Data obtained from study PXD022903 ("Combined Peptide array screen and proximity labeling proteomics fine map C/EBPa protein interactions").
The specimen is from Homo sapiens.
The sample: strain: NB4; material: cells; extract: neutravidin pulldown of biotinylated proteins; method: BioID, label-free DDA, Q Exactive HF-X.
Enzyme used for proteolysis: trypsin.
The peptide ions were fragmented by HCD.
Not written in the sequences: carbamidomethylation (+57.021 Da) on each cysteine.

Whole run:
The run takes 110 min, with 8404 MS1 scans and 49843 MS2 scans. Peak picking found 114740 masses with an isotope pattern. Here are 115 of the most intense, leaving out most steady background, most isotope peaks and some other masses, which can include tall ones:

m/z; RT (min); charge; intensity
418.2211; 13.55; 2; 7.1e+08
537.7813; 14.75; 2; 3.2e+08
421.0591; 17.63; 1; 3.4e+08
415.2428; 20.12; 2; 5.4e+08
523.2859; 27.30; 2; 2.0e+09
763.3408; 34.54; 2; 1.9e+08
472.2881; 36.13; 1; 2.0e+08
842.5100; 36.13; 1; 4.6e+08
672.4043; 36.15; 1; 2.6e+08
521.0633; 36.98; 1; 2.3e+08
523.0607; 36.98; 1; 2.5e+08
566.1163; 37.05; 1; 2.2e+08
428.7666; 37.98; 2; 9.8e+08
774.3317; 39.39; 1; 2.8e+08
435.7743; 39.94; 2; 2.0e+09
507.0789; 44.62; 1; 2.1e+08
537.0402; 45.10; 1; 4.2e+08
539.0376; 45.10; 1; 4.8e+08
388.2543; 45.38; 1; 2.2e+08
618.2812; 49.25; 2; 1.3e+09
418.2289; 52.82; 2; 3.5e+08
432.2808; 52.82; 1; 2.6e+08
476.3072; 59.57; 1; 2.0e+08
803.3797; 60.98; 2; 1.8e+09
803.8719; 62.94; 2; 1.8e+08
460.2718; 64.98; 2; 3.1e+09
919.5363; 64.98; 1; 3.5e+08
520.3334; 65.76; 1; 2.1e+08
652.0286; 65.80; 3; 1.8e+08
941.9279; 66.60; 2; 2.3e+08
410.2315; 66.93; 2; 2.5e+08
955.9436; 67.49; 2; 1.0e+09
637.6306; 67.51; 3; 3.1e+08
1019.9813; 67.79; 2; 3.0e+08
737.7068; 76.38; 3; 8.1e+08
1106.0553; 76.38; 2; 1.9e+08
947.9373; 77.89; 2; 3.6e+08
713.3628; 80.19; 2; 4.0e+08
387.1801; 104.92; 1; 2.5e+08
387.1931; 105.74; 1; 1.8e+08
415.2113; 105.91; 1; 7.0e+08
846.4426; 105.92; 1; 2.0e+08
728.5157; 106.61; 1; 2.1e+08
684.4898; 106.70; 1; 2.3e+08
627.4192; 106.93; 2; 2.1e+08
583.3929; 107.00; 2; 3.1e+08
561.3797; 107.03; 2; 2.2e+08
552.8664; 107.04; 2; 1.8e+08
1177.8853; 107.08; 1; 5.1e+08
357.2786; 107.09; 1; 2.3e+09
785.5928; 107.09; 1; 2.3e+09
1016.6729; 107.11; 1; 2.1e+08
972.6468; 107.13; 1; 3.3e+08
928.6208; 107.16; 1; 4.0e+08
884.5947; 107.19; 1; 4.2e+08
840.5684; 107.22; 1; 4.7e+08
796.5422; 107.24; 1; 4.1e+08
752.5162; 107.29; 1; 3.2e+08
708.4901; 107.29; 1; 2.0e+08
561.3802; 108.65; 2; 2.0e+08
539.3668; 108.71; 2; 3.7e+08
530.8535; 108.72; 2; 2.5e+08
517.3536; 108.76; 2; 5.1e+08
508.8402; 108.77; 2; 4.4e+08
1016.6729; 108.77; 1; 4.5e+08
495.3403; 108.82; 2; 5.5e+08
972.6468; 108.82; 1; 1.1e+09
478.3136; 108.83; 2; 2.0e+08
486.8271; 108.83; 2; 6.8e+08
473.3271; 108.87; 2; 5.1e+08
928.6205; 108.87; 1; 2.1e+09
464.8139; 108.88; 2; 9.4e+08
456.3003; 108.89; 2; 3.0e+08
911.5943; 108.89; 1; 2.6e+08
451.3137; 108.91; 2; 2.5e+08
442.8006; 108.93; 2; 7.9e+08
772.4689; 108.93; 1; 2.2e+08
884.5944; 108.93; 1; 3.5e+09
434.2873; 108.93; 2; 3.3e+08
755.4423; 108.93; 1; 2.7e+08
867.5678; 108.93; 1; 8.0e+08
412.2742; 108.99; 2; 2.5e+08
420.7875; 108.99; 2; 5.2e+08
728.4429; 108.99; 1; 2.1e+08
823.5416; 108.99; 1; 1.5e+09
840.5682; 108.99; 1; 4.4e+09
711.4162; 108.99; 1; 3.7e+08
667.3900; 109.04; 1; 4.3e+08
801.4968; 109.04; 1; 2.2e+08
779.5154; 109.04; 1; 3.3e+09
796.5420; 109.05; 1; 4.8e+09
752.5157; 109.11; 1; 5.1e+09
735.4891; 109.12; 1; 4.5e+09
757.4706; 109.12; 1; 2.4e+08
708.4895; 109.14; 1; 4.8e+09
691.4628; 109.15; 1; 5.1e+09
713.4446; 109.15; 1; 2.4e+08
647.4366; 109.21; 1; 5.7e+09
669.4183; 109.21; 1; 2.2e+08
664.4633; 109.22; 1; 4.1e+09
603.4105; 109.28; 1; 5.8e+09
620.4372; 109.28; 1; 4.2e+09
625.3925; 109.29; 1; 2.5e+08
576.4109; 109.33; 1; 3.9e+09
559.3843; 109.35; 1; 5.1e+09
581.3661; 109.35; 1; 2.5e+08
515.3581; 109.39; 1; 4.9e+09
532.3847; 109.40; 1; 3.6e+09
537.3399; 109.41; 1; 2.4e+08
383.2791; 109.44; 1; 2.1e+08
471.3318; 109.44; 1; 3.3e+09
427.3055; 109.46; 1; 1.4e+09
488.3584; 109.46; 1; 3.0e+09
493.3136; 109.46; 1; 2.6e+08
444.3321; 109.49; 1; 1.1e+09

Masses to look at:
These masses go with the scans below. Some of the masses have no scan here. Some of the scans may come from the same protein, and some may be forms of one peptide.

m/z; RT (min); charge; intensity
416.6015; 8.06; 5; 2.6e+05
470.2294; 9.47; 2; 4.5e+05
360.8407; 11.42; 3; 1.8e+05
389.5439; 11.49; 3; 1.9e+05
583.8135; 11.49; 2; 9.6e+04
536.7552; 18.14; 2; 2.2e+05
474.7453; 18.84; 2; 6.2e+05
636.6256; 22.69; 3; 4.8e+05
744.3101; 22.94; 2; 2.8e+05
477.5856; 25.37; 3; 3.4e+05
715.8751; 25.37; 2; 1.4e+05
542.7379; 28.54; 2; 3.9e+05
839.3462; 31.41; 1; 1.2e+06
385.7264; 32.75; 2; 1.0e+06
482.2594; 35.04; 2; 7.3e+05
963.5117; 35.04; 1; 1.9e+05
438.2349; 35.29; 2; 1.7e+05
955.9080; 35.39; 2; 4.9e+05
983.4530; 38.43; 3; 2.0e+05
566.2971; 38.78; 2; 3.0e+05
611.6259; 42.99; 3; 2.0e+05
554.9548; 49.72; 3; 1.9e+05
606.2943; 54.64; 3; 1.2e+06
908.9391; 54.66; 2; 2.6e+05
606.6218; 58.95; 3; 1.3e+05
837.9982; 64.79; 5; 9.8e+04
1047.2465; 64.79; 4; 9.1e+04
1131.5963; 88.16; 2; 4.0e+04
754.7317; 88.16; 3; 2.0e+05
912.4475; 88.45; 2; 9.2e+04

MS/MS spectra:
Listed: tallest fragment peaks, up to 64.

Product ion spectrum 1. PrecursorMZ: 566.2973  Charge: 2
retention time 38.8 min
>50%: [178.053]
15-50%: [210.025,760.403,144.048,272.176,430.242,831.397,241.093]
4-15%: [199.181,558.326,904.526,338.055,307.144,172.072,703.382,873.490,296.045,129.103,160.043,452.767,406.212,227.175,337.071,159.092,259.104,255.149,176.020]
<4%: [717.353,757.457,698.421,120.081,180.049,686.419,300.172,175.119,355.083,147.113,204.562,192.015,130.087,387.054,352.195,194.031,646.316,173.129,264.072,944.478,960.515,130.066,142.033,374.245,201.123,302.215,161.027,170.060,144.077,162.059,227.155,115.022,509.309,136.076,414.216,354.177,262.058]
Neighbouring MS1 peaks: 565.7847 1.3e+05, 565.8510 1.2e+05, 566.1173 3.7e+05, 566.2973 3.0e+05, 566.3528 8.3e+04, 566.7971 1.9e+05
Possible sequences: {"NGSIGPSIVCK": "99%"}
Annotated peaks: {"760.403": "y7", "241.093": "b3-H2O", "307.144": "y2", "172.072": "b2", "703.382": "y6", "873.490": "y8", "129.103": "y1-H2O", "406.212": "y3", "259.104": "b3", "147.113": "y1", "130.087": "y1-NH3", "352.195": "y6++", "960.515": "y9", "144.077": "a2", "354.177": "b4-H2O"}

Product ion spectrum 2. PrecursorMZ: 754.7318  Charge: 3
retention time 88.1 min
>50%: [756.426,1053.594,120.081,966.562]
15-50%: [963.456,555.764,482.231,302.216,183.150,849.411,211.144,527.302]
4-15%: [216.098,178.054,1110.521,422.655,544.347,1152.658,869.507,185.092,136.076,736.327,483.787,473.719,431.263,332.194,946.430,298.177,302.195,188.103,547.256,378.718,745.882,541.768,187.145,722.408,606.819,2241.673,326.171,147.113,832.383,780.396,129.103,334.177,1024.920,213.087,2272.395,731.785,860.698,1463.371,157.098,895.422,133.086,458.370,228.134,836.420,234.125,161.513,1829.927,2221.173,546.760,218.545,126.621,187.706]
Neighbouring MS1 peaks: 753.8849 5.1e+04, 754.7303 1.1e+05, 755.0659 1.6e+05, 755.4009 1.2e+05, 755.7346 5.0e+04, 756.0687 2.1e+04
Possible sequences: {"NTDKNYLNFVSPLPDIVGQK": "99%"}
Annotated peaks: {"756.426": "y7", "1053.594": "y10", "120.081": "imm F", "966.562": "y9", "963.456": "b8", "555.764": "b9++", "482.231": "b8++", "183.150": "internal PL-CO", "849.411": "b7", "211.144": "internal PL", "527.302": "y10++", "216.098": "b2", "1110.521": "b9", "544.347": "y5", "1152.658": "y11", "869.507": "y8", "185.092": "internal SP", "136.076": "imm Y", "736.327": "b6", "483.787": "y9++", "473.719": "b8-NH3++", "431.263": "y4", "332.194": "y3", "946.430": "b8-NH3", "298.177": "internal SPL", "188.103": "a2", "547.256": "b9-NH3++", "378.718": "y7++", "326.171": "internal LPD", "147.113": "y1", "832.383": "b7-NH3", "129.103": "y1-H2O", "334.177": "internal FVS", "213.087": "internal PD", "157.098": "internal VG", "228.134": "internal LN", "546.760": "b9-H2O++"}

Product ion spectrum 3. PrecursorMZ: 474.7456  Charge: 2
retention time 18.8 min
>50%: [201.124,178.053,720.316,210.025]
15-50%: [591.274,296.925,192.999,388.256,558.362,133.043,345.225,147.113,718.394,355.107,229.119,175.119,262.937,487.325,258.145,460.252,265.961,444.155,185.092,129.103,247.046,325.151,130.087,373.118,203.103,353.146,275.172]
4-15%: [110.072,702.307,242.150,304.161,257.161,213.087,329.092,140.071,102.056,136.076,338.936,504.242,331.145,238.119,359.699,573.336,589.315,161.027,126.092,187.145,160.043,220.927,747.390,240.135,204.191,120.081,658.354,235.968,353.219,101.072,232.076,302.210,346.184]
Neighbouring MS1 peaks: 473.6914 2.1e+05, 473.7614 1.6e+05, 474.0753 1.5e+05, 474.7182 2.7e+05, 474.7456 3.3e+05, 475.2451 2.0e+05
Possible sequences: {"ETCAVLQK": "99%"}
Annotated peaks: {"388.256": "y3", "558.362": "y5", "133.043": "imm C(cam)", "147.113": "y1", "718.394": "y6", "487.325": "y4", "258.145": "y2-NH3", "444.155": "b4-H2O", "129.103": "y1-H2O", "130.087": "y1-NH3", "373.118": "b3-H2O", "203.103": "a2", "275.172": "y2", "257.161": "y2-H2O", "213.087": "b2-H2O", "102.056": "a1", "331.145": "internal CAV", "359.699": "y6++", "101.072": "imm Q"}

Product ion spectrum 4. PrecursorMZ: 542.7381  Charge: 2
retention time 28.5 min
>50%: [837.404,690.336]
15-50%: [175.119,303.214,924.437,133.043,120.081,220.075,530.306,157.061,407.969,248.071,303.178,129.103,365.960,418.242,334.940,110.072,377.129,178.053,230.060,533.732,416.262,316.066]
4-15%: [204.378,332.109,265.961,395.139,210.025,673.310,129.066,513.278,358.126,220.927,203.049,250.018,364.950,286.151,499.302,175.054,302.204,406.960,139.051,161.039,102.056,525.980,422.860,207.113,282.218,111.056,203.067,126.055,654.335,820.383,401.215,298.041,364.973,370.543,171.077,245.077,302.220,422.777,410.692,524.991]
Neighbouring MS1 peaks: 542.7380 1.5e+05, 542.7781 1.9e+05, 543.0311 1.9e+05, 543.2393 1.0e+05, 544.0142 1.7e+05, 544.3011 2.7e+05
Possible sequences: {"CSFCNLQR": "99%"}
Annotated peaks: {"837.404": "y6", "690.336": "y5", "175.119": "y1", "924.437": "y7", "133.043": "a1", "120.081": "imm F", "220.075": "a2", "530.306": "y4", "248.071": "b2", "303.178": "y2", "377.129": "b3-H2O", "230.060": "b2-H2O", "533.732": "prec-H2O++", "416.262": "y3", "395.139": "b3", "673.310": "y5-NH3", "513.278": "y4-NH3", "286.151": "y2-NH3", "820.383": "y6-NH3", "410.692": "y6-NH3++"}

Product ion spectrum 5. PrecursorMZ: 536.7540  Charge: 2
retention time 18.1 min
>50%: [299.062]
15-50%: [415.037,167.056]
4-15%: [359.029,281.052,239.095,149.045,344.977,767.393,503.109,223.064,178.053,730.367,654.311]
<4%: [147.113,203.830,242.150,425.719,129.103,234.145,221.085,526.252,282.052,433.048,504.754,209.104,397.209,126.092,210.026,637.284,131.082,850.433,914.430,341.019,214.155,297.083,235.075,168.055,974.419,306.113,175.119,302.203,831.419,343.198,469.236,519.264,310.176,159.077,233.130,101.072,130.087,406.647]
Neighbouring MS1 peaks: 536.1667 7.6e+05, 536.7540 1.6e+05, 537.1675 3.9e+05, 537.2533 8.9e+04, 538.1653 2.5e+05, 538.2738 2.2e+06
Possible sequences: {"ASM[Oxidation]LQEYSK": "90%"}
Annotated peaks: {"767.393": "y6", "654.311": "y5", "147.113": "y1", "129.103": "y1-H2O", "234.145": "y2", "526.252": "y4", "504.754": "prec-CH4SO++", "397.209": "y3", "637.284": "y5-NH3", "131.082": "a2", "850.433": "y7-CH4SO", "914.430": "y7", "306.113": "b3", "159.077": "b2", "101.072": "imm Q", "130.087": "y1-NH3"}

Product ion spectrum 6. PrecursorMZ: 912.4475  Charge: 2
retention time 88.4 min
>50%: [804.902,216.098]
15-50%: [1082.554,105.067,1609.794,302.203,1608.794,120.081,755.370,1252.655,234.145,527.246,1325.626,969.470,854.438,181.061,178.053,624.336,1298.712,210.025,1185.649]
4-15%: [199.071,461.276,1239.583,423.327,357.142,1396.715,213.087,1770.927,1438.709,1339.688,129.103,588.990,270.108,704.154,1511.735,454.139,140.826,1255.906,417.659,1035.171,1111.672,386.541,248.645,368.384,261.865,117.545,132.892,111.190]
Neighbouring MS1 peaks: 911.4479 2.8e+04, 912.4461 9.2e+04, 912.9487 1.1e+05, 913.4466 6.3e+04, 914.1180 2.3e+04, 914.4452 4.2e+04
Possible sequences: {"SQPDGSGLLDVMYQVSK": "99%"}
Annotated peaks: {"804.902": "y15++", "216.098": "b2", "1082.554": "y9", "1609.794": "y15 13C", "1608.794": "y15", "755.370": "y6", "1252.655": "y11", "234.145": "y2", "527.246": "internal PDGSGL", "969.470": "y8", "854.438": "y7", "624.336": "y5", "199.071": "b2-NH3", "461.276": "y4", "357.142": "internal PDGS", "1396.715": "y13", "213.087": "internal PD", "1339.688": "y12", "129.103": "y1-H2O", "270.108": "internal PDG", "1511.735": "y14"}

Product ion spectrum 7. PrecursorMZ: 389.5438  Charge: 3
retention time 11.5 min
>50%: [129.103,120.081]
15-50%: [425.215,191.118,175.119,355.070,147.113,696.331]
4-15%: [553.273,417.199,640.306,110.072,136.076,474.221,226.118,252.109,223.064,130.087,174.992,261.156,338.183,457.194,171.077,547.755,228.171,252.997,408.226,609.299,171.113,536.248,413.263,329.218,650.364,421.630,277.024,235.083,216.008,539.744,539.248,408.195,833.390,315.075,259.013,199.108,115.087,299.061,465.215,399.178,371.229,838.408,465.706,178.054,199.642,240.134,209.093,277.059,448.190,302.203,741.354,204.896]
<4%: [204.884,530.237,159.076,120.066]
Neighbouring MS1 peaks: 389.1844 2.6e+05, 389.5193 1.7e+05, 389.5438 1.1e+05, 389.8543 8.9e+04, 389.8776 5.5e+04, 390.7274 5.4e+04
Possible sequences: {"VKTPTSQSYR": "99%"}
Annotated peaks: {"425.215": "y3", "175.119": "y1", "553.273": "y4", "640.306": "y5", "136.076": "imm Y", "338.183": "y2", "228.171": "b2", "536.248": "y4-NH3", "329.218": "b3", "838.408": "y7", "741.354": "y6"}
Probable co-eluting peptide: AFNHSSNFNK, charge 3, m/z 389.18; its peaks: y1 147.113, y2 261.156, y3 408.226, y5 609.299, y6 696.331, y7 833.390

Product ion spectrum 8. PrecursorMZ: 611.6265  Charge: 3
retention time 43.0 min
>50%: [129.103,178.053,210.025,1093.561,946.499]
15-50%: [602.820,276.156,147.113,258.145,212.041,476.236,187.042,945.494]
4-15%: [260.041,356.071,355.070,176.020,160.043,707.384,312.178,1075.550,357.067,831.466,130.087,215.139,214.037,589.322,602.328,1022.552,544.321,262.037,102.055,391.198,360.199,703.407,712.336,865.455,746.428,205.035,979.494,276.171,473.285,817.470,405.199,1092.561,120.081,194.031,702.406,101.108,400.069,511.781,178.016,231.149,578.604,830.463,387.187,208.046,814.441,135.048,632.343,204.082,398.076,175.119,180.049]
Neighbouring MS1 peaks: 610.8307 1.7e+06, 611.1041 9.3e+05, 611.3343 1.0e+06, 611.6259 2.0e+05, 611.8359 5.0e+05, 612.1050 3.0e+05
Possible sequences: {"VPM[Oxidation]TFITNSNGEVDHR": "60%", "ESRPSEEREWDREK": "10%"}
The fragments do not clearly separate these candidates.
Annotated peaks, assuming the first: {"312.178": "y2", "102.055": "imm E", "712.336": "y6", "120.081": "imm F", "578.604": "y15+++", "175.119": "y1"}

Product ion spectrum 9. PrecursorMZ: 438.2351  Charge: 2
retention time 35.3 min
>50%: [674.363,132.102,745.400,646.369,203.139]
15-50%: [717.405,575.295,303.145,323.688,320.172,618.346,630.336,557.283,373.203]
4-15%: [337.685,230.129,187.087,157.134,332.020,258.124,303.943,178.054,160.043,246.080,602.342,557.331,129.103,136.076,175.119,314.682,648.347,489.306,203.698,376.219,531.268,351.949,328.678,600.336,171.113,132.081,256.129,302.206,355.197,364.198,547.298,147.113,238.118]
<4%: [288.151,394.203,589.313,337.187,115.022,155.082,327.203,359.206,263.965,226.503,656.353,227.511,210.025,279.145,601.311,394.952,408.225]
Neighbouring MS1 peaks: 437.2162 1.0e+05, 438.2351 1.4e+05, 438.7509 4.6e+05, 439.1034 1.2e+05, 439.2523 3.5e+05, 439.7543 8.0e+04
Possible sequences: {"AWELTQK": "90%"}
Annotated peaks: {"618.346": "y5", "230.129": "a2", "258.124": "b2", "129.103": "y1-H2O", "489.306": "y4", "376.219": "y3", "600.336": "y5-H2O", "147.113": "y1", "394.203": "y6-NH3++"}

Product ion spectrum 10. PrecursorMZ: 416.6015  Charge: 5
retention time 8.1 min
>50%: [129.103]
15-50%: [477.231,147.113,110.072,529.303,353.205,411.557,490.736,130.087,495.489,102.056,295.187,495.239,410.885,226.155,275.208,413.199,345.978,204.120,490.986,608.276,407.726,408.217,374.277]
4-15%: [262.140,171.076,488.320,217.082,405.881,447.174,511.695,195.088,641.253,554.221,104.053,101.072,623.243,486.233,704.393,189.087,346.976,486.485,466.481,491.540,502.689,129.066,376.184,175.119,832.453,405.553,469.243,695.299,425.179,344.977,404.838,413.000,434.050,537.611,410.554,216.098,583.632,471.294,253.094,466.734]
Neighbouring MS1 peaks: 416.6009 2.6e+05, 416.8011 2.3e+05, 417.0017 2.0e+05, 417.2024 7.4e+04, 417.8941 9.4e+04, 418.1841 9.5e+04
Possible sequences: {"TDDHHGTEEPKQDTNVKK": "99%"}
Annotated peaks: {"129.103": "y1-H2O", "147.113": "y1", "110.072": "imm H", "529.303": "y9++", "353.205": "y9+++", "130.087": "y1-NH3", "102.056": "imm E", "295.187": "y5++", "275.208": "y2", "413.199": "prec-NH3^5", "407.726": "y7-H2O++", "408.217": "y7-NH3++", "374.277": "y3", "488.320": "y4", "217.082": "b2", "447.174": "b8++", "511.695": "b9++", "101.072": "imm Q", "704.393": "y6", "189.087": "a2", "502.689": "b9-H2O++", "832.453": "y7", "469.243": "internal PKQD", "425.179": "internal HGTE", "413.000": "prec-H2O^5", "537.611": "y14+++", "471.294": "y4-NH3"}

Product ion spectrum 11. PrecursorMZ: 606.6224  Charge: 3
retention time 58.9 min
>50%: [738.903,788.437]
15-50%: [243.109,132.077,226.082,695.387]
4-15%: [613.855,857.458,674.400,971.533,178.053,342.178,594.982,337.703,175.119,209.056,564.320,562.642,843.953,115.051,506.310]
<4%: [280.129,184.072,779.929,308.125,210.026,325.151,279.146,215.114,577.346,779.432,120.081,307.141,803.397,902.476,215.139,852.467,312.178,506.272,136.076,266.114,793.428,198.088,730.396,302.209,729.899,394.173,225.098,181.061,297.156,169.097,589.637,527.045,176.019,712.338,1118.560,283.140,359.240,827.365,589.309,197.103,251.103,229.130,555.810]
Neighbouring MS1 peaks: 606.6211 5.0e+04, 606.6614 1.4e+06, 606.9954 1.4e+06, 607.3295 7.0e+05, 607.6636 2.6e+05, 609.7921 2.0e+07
Possible sequences: {"VPMTFITNSN[Deamidated]GEVDHR": "35%"}
Annotated peaks: {"175.119": "y1", "120.081": "imm F", "312.178": "y2", "712.338": "y6", "827.365": "y7"}

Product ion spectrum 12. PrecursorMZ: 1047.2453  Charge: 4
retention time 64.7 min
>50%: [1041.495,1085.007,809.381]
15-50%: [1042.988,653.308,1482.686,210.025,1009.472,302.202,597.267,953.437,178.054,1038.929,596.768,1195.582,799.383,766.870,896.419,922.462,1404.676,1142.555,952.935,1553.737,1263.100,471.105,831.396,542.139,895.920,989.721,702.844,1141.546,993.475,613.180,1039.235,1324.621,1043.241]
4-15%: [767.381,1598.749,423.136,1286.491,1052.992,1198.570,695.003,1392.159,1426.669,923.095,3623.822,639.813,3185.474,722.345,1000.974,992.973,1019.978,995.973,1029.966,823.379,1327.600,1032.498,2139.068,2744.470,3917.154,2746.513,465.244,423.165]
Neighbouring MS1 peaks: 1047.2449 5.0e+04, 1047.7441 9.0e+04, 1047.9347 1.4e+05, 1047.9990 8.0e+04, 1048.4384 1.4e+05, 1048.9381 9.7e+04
Possible sequences: {"VDLHTSGEHSELVQEENLSPGTQTPSNDKASMLQEYSK": "90%"}
Annotated peaks: {"1041.495": "y19++", "1085.007": "y20++", "1042.988": "prec-NH3++++", "653.308": "b12++", "1482.686": "y13-H2O", "1009.472": "b18++", "597.267": "b11++ 13C", "953.437": "b17++ 13C", "596.768": "b11++", "799.383": "y14++", "766.870": "b14++", "896.419": "b16++ 13C", "1404.676": "b13", "952.935": "b17++", "1553.737": "y28-NH3++", "1263.100": "y23++", "831.396": "b15++", "895.920": "b16++", "702.844": "b13++", "1141.546": "y21++", "993.475": "y18++ 13C", "1324.621": "y36+++", "1043.241": "prec-NH3++++ 13C", "767.381": "y6", "1052.992": "b19++", "1198.570": "y22++", "1000.974": "b18-NH3++", "992.973": "y18++", "1327.600": "y24++", "1032.498": "y19-H2O++", "465.244": "b4"}

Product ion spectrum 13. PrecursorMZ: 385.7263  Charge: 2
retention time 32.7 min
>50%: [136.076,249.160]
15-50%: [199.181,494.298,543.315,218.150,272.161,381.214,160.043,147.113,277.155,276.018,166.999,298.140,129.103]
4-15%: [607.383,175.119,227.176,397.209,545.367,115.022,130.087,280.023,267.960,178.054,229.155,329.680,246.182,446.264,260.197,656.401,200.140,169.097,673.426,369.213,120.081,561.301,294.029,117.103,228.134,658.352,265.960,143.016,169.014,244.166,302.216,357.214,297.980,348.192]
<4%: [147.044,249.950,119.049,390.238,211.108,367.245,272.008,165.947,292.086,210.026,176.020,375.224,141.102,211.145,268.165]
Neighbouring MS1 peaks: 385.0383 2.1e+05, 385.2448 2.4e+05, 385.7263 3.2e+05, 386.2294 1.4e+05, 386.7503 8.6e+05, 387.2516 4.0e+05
Possible sequences: {"NLPADIK": "98%"}
Annotated peaks: {"543.315": "y5", "272.161": "y5++", "147.113": "y1", "129.103": "y1-H2O", "130.087": "y1-NH3", "446.264": "y4", "260.197": "y2", "656.401": "y6", "200.140": "a2", "228.134": "b2", "357.214": "y3-H2O", "211.108": "b2-NH3", "375.224": "y3"}

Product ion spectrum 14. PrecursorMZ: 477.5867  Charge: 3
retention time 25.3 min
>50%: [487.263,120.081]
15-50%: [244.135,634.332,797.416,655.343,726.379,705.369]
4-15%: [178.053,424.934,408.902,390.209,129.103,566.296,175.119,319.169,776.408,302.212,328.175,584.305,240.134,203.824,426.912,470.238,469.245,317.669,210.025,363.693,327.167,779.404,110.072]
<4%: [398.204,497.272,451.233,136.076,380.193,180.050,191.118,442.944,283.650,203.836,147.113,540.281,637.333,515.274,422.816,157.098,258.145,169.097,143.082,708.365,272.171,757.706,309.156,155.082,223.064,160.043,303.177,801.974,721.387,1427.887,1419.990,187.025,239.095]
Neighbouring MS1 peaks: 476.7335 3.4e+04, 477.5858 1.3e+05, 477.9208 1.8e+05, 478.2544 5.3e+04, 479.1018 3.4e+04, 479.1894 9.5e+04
Possible sequences: {"KEPAASAAAFPSQR": "99%"}
Annotated peaks: {"487.263": "y4", "120.081": "imm F", "244.135": "y4++", "634.332": "y5", "797.416": "b9", "655.343": "b7", "726.379": "b8", "705.369": "y6", "390.209": "y3", "566.296": "b6-H2O", "175.119": "y1", "319.169": "b7-H2O++", "776.408": "y7", "328.175": "b7++", "584.305": "b6", "240.134": "b2-H2O", "470.238": "y4-NH3", "469.245": "internal PAASAA", "317.669": "y5++", "363.693": "b8++", "327.167": "internal PAAS", "779.404": "b9-H2O", "398.204": "internal PAASA", "497.272": "b5", "380.193": "y7-NH3++", "283.650": "b6-H2O++", "637.333": "b7-H2O", "258.145": "b2", "169.097": "b3-H2O++", "143.082": "internal AA", "708.365": "b8-H2O", "309.156": "y5-NH3++", "303.177": "y2"}

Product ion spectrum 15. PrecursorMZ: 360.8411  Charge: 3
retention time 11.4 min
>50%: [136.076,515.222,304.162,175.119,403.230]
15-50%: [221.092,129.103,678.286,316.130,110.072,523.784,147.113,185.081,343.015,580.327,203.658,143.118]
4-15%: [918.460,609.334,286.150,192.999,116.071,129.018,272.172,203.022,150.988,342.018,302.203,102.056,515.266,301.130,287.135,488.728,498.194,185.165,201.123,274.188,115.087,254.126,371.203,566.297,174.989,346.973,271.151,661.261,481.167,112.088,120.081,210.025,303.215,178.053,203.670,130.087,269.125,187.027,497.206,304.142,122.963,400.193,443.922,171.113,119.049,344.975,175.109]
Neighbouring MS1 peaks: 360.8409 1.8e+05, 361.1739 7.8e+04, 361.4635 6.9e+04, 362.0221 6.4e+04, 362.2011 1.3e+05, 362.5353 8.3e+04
Possible sequences: {"NREDYVER": "99%"}
Annotated peaks: {"136.076": "imm Y", "515.222": "b4", "304.162": "y2", "175.119": "y1", "403.230": "y3", "678.286": "b5", "286.150": "y2-H2O", "102.056": "imm E", "287.135": "y2-NH3", "498.194": "b4-NH3", "254.126": "b2-NH3", "566.297": "y4", "271.151": "b2", "661.261": "b5-NH3", "112.088": "imm R-NH3", "497.206": "b4-H2O", "400.193": "b3"}

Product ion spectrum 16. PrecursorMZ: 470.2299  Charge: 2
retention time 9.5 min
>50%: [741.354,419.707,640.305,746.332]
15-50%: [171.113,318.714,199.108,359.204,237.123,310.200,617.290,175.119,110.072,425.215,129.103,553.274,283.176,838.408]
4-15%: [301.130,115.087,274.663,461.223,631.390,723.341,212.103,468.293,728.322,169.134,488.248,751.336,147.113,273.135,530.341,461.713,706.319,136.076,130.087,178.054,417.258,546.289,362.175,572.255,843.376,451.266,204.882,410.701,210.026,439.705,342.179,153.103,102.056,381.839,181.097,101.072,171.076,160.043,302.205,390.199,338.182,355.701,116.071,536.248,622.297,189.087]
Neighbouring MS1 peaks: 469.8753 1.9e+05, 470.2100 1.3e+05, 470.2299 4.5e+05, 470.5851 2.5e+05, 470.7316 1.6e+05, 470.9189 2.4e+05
Relative to scan 7, this peptide measures about 227.16 Da lighter. Shared peaks include scan 7's y1, y2, y3, y4, y5, y6 and y7.
Possible sequences: {"TPTSQSYR": "99%"}
Annotated peaks: {"741.354": "y6", "419.707": "y7++", "640.305": "y5", "171.113": "a2", "199.108": "b2", "175.119": "y1", "425.215": "y3", "553.274": "y4", "838.408": "y7", "461.223": "prec-H2O++", "723.341": "y6-H2O", "461.713": "prec-NH3++", "136.076": "imm Y", "362.175": "y6-H2O++", "410.701": "y7-H2O++", "181.097": "b2-H2O", "101.072": "imm Q", "171.076": "internal TS-H2O", "338.182": "y2", "536.248": "y4-NH3", "622.297": "y5-H2O", "189.087": "internal TS"}
Probable co-eluting peptide: TYHYHCGVQDK, charge 3, m/z 469.88; its peaks: y1 147.113, y3 390.199, y5 546.289, y6 706.319, y7 843.376

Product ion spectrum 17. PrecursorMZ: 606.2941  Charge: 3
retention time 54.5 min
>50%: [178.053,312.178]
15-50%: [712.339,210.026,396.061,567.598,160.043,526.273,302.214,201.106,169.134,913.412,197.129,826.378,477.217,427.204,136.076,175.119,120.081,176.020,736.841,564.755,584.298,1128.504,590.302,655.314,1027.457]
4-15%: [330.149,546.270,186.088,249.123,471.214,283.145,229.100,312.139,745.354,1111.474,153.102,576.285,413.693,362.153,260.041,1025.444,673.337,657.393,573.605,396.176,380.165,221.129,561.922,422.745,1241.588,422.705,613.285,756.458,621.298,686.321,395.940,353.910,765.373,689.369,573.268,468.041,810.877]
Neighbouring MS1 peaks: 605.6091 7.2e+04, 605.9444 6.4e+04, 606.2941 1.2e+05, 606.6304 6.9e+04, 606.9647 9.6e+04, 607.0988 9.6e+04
Possible sequences: {"VPMTFITNSNGEVDHR": "99%"}
Annotated peaks: {"312.178": "y2", "712.339": "y6", "526.273": "y4", "201.106": "internal PM-CO", "169.134": "a2", "913.412": "y8", "197.129": "b2", "826.378": "y7", "477.217": "internal PMTF", "427.204": "y3", "175.119": "y1", "120.081": "imm F", "736.841": "y13-NH3++", "564.755": "y10++", "1128.504": "y10", "590.302": "internal PMTFI", "655.314": "y5", "1027.457": "y9", "330.149": "internal PMT", "249.123": "internal TF", "229.100": "internal PM", "312.139": "internal PMT-H2O", "745.354": "y13++", "1111.474": "y10-NH3", "576.285": "b5", "413.693": "y7++", "362.153": "internal MTF-H2O", "573.605": "y15+++ 13C", "380.165": "internal MTF", "221.129": "internal TF-CO", "1241.588": "y11", "621.298": "y11++", "686.321": "y12-NH3++", "689.369": "b6", "573.268": "y15+++", "810.877": "y14++"}

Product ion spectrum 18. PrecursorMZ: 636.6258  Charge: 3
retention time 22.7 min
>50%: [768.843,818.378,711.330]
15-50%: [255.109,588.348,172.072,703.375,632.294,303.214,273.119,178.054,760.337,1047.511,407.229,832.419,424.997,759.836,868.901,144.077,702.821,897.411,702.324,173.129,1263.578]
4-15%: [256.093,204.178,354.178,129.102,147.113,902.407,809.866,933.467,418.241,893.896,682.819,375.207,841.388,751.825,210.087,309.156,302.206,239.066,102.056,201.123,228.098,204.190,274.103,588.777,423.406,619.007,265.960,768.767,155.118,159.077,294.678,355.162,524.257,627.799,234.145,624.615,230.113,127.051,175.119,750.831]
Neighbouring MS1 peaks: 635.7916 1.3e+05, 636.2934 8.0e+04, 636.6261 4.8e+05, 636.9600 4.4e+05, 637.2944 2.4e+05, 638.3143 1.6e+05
Possible sequences: {"NGTVDGTSENTEDGLDRK": "99%"}
Annotated peaks: {"768.843": "y14++", "818.378": "y15++", "711.330": "y13++", "255.109": "b3-H2O", "588.348": "y5", "172.072": "b2", "703.375": "y6", "632.294": "y11++", "303.214": "y2", "273.119": "b3", "760.337": "y14-NH3++", "1047.511": "y9", "832.419": "y7", "759.836": "y14-H2O++", "868.901": "y16++", "144.077": "a2", "702.821": "y13-NH3++", "897.411": "y17++", "702.324": "y13-H2O++", "173.129": "internal TV-CO", "1263.578": "y11", "256.093": "b3-NH3", "354.178": "b4-H2O", "129.102": "y1-H2O", "147.113": "y1", "809.866": "y15-NH3++", "933.467": "y8", "418.241": "y3", "682.819": "y12++", "102.056": "imm E", "201.123": "internal TV", "274.103": "internal DGT", "588.777": "y10++", "159.077": "internal GT", "294.678": "y5++", "355.162": "b4-NH3", "524.257": "y9++"}

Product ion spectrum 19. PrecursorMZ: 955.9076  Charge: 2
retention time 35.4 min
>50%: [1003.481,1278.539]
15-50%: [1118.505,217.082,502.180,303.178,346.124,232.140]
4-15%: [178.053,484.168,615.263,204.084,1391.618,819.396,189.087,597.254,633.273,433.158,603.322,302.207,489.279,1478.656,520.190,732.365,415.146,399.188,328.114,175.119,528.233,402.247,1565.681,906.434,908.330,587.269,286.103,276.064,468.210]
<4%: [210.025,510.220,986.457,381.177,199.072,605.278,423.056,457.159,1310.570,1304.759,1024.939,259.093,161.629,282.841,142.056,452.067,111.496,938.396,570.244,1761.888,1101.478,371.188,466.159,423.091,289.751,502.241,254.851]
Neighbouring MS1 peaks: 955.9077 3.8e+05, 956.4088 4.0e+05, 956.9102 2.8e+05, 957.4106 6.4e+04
Possible sequences: {"SEESSICDPSSENSVAGR": "99%"}
Annotated peaks: {"1003.481": "y10", "1278.539": "y12", "1118.505": "y11", "217.082": "b2", "502.180": "b5-H2O", "303.178": "y3", "346.124": "b3", "232.140": "y2", "615.263": "b6-H2O", "1391.618": "y13", "819.396": "y8", "189.087": "a2", "633.273": "b6", "433.158": "b4", "603.322": "y6", "489.279": "y5", "1478.656": "y14", "520.190": "b5", "732.365": "y7", "415.146": "b4-H2O", "328.114": "b3-H2O", "175.119": "y1", "402.247": "y4", "1565.681": "y15", "906.434": "y9", "908.330": "b8", "276.064": "internal CD", "986.457": "y10-NH3", "199.072": "b2-H2O", "605.278": "a6", "259.093": "internal EE", "1101.478": "y11-NH3", "502.241": "y10++"}

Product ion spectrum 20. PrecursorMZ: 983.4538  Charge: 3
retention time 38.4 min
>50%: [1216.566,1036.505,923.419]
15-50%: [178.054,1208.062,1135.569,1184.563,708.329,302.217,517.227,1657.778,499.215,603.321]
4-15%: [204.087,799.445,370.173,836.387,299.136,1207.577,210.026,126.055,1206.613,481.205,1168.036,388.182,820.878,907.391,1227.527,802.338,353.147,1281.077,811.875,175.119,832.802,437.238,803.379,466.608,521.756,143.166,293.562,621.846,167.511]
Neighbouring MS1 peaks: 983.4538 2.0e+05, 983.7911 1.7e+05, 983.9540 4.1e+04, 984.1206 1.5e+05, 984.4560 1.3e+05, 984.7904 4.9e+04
Possible sequences: {"GATSAEPGSSNHTNM[Oxidation]GNLAVLSQGNTSSSR": "90%"}
Annotated peaks: {"1216.566": "y24++", "1036.505": "y10", "923.419": "y9", "1208.062": "y24-NH3++", "1135.569": "y11", "1184.563": "y24-CH4SO++", "708.329": "y7", "517.227": "b6", "499.215": "b6-H2O", "370.173": "b5-H2O", "836.387": "y8", "299.136": "b4-H2O", "1206.613": "y12", "1168.036": "y23++", "388.182": "b5", "907.391": "b19++", "1281.077": "y25++", "175.119": "y1"}

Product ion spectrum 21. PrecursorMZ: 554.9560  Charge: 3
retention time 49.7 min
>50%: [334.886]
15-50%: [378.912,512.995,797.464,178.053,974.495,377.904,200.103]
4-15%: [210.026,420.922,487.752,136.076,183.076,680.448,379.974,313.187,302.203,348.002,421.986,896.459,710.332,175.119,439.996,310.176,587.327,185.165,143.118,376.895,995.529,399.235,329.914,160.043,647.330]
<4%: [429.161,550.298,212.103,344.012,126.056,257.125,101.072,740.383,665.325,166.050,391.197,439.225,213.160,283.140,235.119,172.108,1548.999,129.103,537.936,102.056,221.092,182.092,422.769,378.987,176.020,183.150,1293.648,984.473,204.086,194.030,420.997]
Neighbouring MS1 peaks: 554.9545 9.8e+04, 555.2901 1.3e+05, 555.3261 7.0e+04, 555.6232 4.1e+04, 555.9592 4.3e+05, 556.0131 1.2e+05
Possible sequences: {"AQGIYGVPHSTLEYK": "99%"}
Annotated peaks: {"974.495": "y8", "200.103": "b2", "487.752": "y8++", "136.076": "imm Y", "183.076": "b2-NH3", "310.176": "y2", "647.330": "y11++", "257.125": "b3", "101.072": "imm Q", "740.383": "y6", "172.108": "a2", "129.103": "y1-H2O", "102.056": "imm E", "182.092": "b2-H2O", "1293.648": "y11"}

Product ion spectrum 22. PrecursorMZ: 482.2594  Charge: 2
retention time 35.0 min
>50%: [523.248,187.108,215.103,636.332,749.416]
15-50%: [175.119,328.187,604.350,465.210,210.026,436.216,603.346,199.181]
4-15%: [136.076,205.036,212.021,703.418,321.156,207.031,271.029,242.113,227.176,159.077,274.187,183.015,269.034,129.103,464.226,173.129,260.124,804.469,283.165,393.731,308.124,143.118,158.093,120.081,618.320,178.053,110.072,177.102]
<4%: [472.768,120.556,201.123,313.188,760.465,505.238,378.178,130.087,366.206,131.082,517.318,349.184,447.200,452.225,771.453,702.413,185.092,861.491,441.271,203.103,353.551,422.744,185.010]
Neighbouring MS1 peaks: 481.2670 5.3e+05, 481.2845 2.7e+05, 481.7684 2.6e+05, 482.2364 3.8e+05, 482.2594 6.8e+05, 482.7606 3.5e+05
Possible sequences: {"DVLLSSSSR": "99%"}
Annotated peaks: {"523.248": "y5", "187.108": "a2", "215.103": "b2", "636.332": "y6", "749.416": "y7", "175.119": "y1", "328.187": "b3", "436.216": "y4", "199.181": "internal LL-CO", "227.176": "internal LL", "173.129": "internal LS-CO", "158.093": "y1-NH3", "618.320": "y6-H2O", "201.123": "internal LS", "505.238": "y5-H2O", "366.206": "y7-H2O++", "349.184": "y3", "441.271": "b4"}

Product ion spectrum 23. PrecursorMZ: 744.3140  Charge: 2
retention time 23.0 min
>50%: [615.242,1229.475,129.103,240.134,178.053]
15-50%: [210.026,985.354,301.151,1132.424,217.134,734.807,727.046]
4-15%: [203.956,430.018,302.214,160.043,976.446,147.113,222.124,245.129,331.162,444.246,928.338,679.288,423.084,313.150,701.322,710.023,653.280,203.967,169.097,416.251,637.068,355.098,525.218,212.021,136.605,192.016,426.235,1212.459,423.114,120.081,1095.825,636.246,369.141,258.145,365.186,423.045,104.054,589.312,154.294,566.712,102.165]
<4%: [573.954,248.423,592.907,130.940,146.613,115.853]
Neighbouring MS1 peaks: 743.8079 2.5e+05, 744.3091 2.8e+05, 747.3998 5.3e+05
Possible sequences: {"EKPFGCDQCSMK via the M+1 peak": "99%"}
Annotated peaks: {"615.242": "y10++", "1229.475": "y10", "129.103": "y1-H2O", "240.134": "b2-H2O", "985.354": "y8", "1132.424": "y9", "217.134": "internal PF-CO", "734.807": "prec-H2O++", "147.113": "y1", "245.129": "internal PF", "928.338": "y7", "679.288": "y11++", "653.280": "y5", "525.218": "y4", "1212.459": "y10-NH3", "120.081": "imm F", "636.246": "y5-NH3", "258.145": "b2", "365.186": "y3", "104.054": "imm M", "566.712": "y9++"}

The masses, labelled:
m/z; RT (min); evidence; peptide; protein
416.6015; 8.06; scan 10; TDDHHGTEEPKQDTNVKK; ZNF281
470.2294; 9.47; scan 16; TPTSQSYR; ZNF281
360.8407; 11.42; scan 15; NREDYVER; LCORL
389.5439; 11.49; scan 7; VKTPTSQSYR; ZNF281
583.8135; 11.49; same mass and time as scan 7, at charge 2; VKTPTSQSYR; ZNF281
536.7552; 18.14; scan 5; ASM[Oxidation]LQEYSK; ZNF281
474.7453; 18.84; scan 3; ETCAVLQK; LCORL
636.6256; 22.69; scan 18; NGTVDGTSENTEDGLDRK; LCORL
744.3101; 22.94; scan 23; EKPFGCDQCSMK via the M+1 peak; ZNF281
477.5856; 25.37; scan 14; KEPAASAAAFPSQR; ZNF281
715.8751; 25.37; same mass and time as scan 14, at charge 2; KEPAASAAAFPSQR; ZNF281
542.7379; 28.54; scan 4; CSFCNLQR; LCORL
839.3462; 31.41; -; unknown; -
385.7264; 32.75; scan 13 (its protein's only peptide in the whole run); NLPADIK; PRPF18 (rests on one peptide)
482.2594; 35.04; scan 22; DVLLSSSSR; ZNF281
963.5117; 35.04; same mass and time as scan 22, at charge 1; DVLLSSSSR; ZNF281
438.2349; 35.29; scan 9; AWELTQK; PYGL
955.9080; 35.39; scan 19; SEESSICDPSSENSVAGR; LCORL
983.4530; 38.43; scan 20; GATSAEPGSSNHTNM[Oxidation]GNLAVLSQGNTSSSR; ZNF281
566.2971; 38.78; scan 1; NGSIGPSIVCK; LCORL
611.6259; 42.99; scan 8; VPM[Oxidation]TFITNSNGEVDHR (uncertain); ZNF281, if the peptide is right
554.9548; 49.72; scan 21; AQGIYGVPHSTLEYK; LCORL
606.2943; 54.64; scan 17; VPMTFITNSNGEVDHR; ZNF281
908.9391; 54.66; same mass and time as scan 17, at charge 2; VPMTFITNSNGEVDHR; ZNF281
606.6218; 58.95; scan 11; VPMTFITNSN[Deamidated]GEVDHR (only a guess); ZNF281, if the peptide is right
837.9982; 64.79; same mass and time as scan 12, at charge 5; VDLHTSGEHSELVQEENLSPGTQTPSNDKASMLQEYSK; ZNF281
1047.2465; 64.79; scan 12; VDLHTSGEHSELVQEENLSPGTQTPSNDKASMLQEYSK; ZNF281
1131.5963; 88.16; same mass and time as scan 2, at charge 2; NTDKNYLNFVSPLPDIVGQK; ZNF281
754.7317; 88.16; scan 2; NTDKNYLNFVSPLPDIVGQK; ZNF281
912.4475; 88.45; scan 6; SQPDGSGLLDVMYQVSK; LCORL

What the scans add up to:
- Scans 1, 3, 4, 6, 15, 18, 19 and 21: 8 peptides of Ligand-dependent nuclear receptor corepressor-like protein (LCORL, Q8N3X6). These scans cover residues 89-96, 184-194, 243-260, 264-271, 341-348, 425-441, 493-510 and 547-561 of its 602 residues.
- Scans 2, 5, 7, 10, 12, 14, 16, 17, 20, 22 and 23: 11 peptides of Zinc finger protein 281 (ZNF281, Q9Y2X9). These scans cover residues 102-115, 194-220, 314-325, 374-403, 474-493, 633-670, 845-860 and 886-895 of its 895 residues. Scans 8 and 11 may belong here too.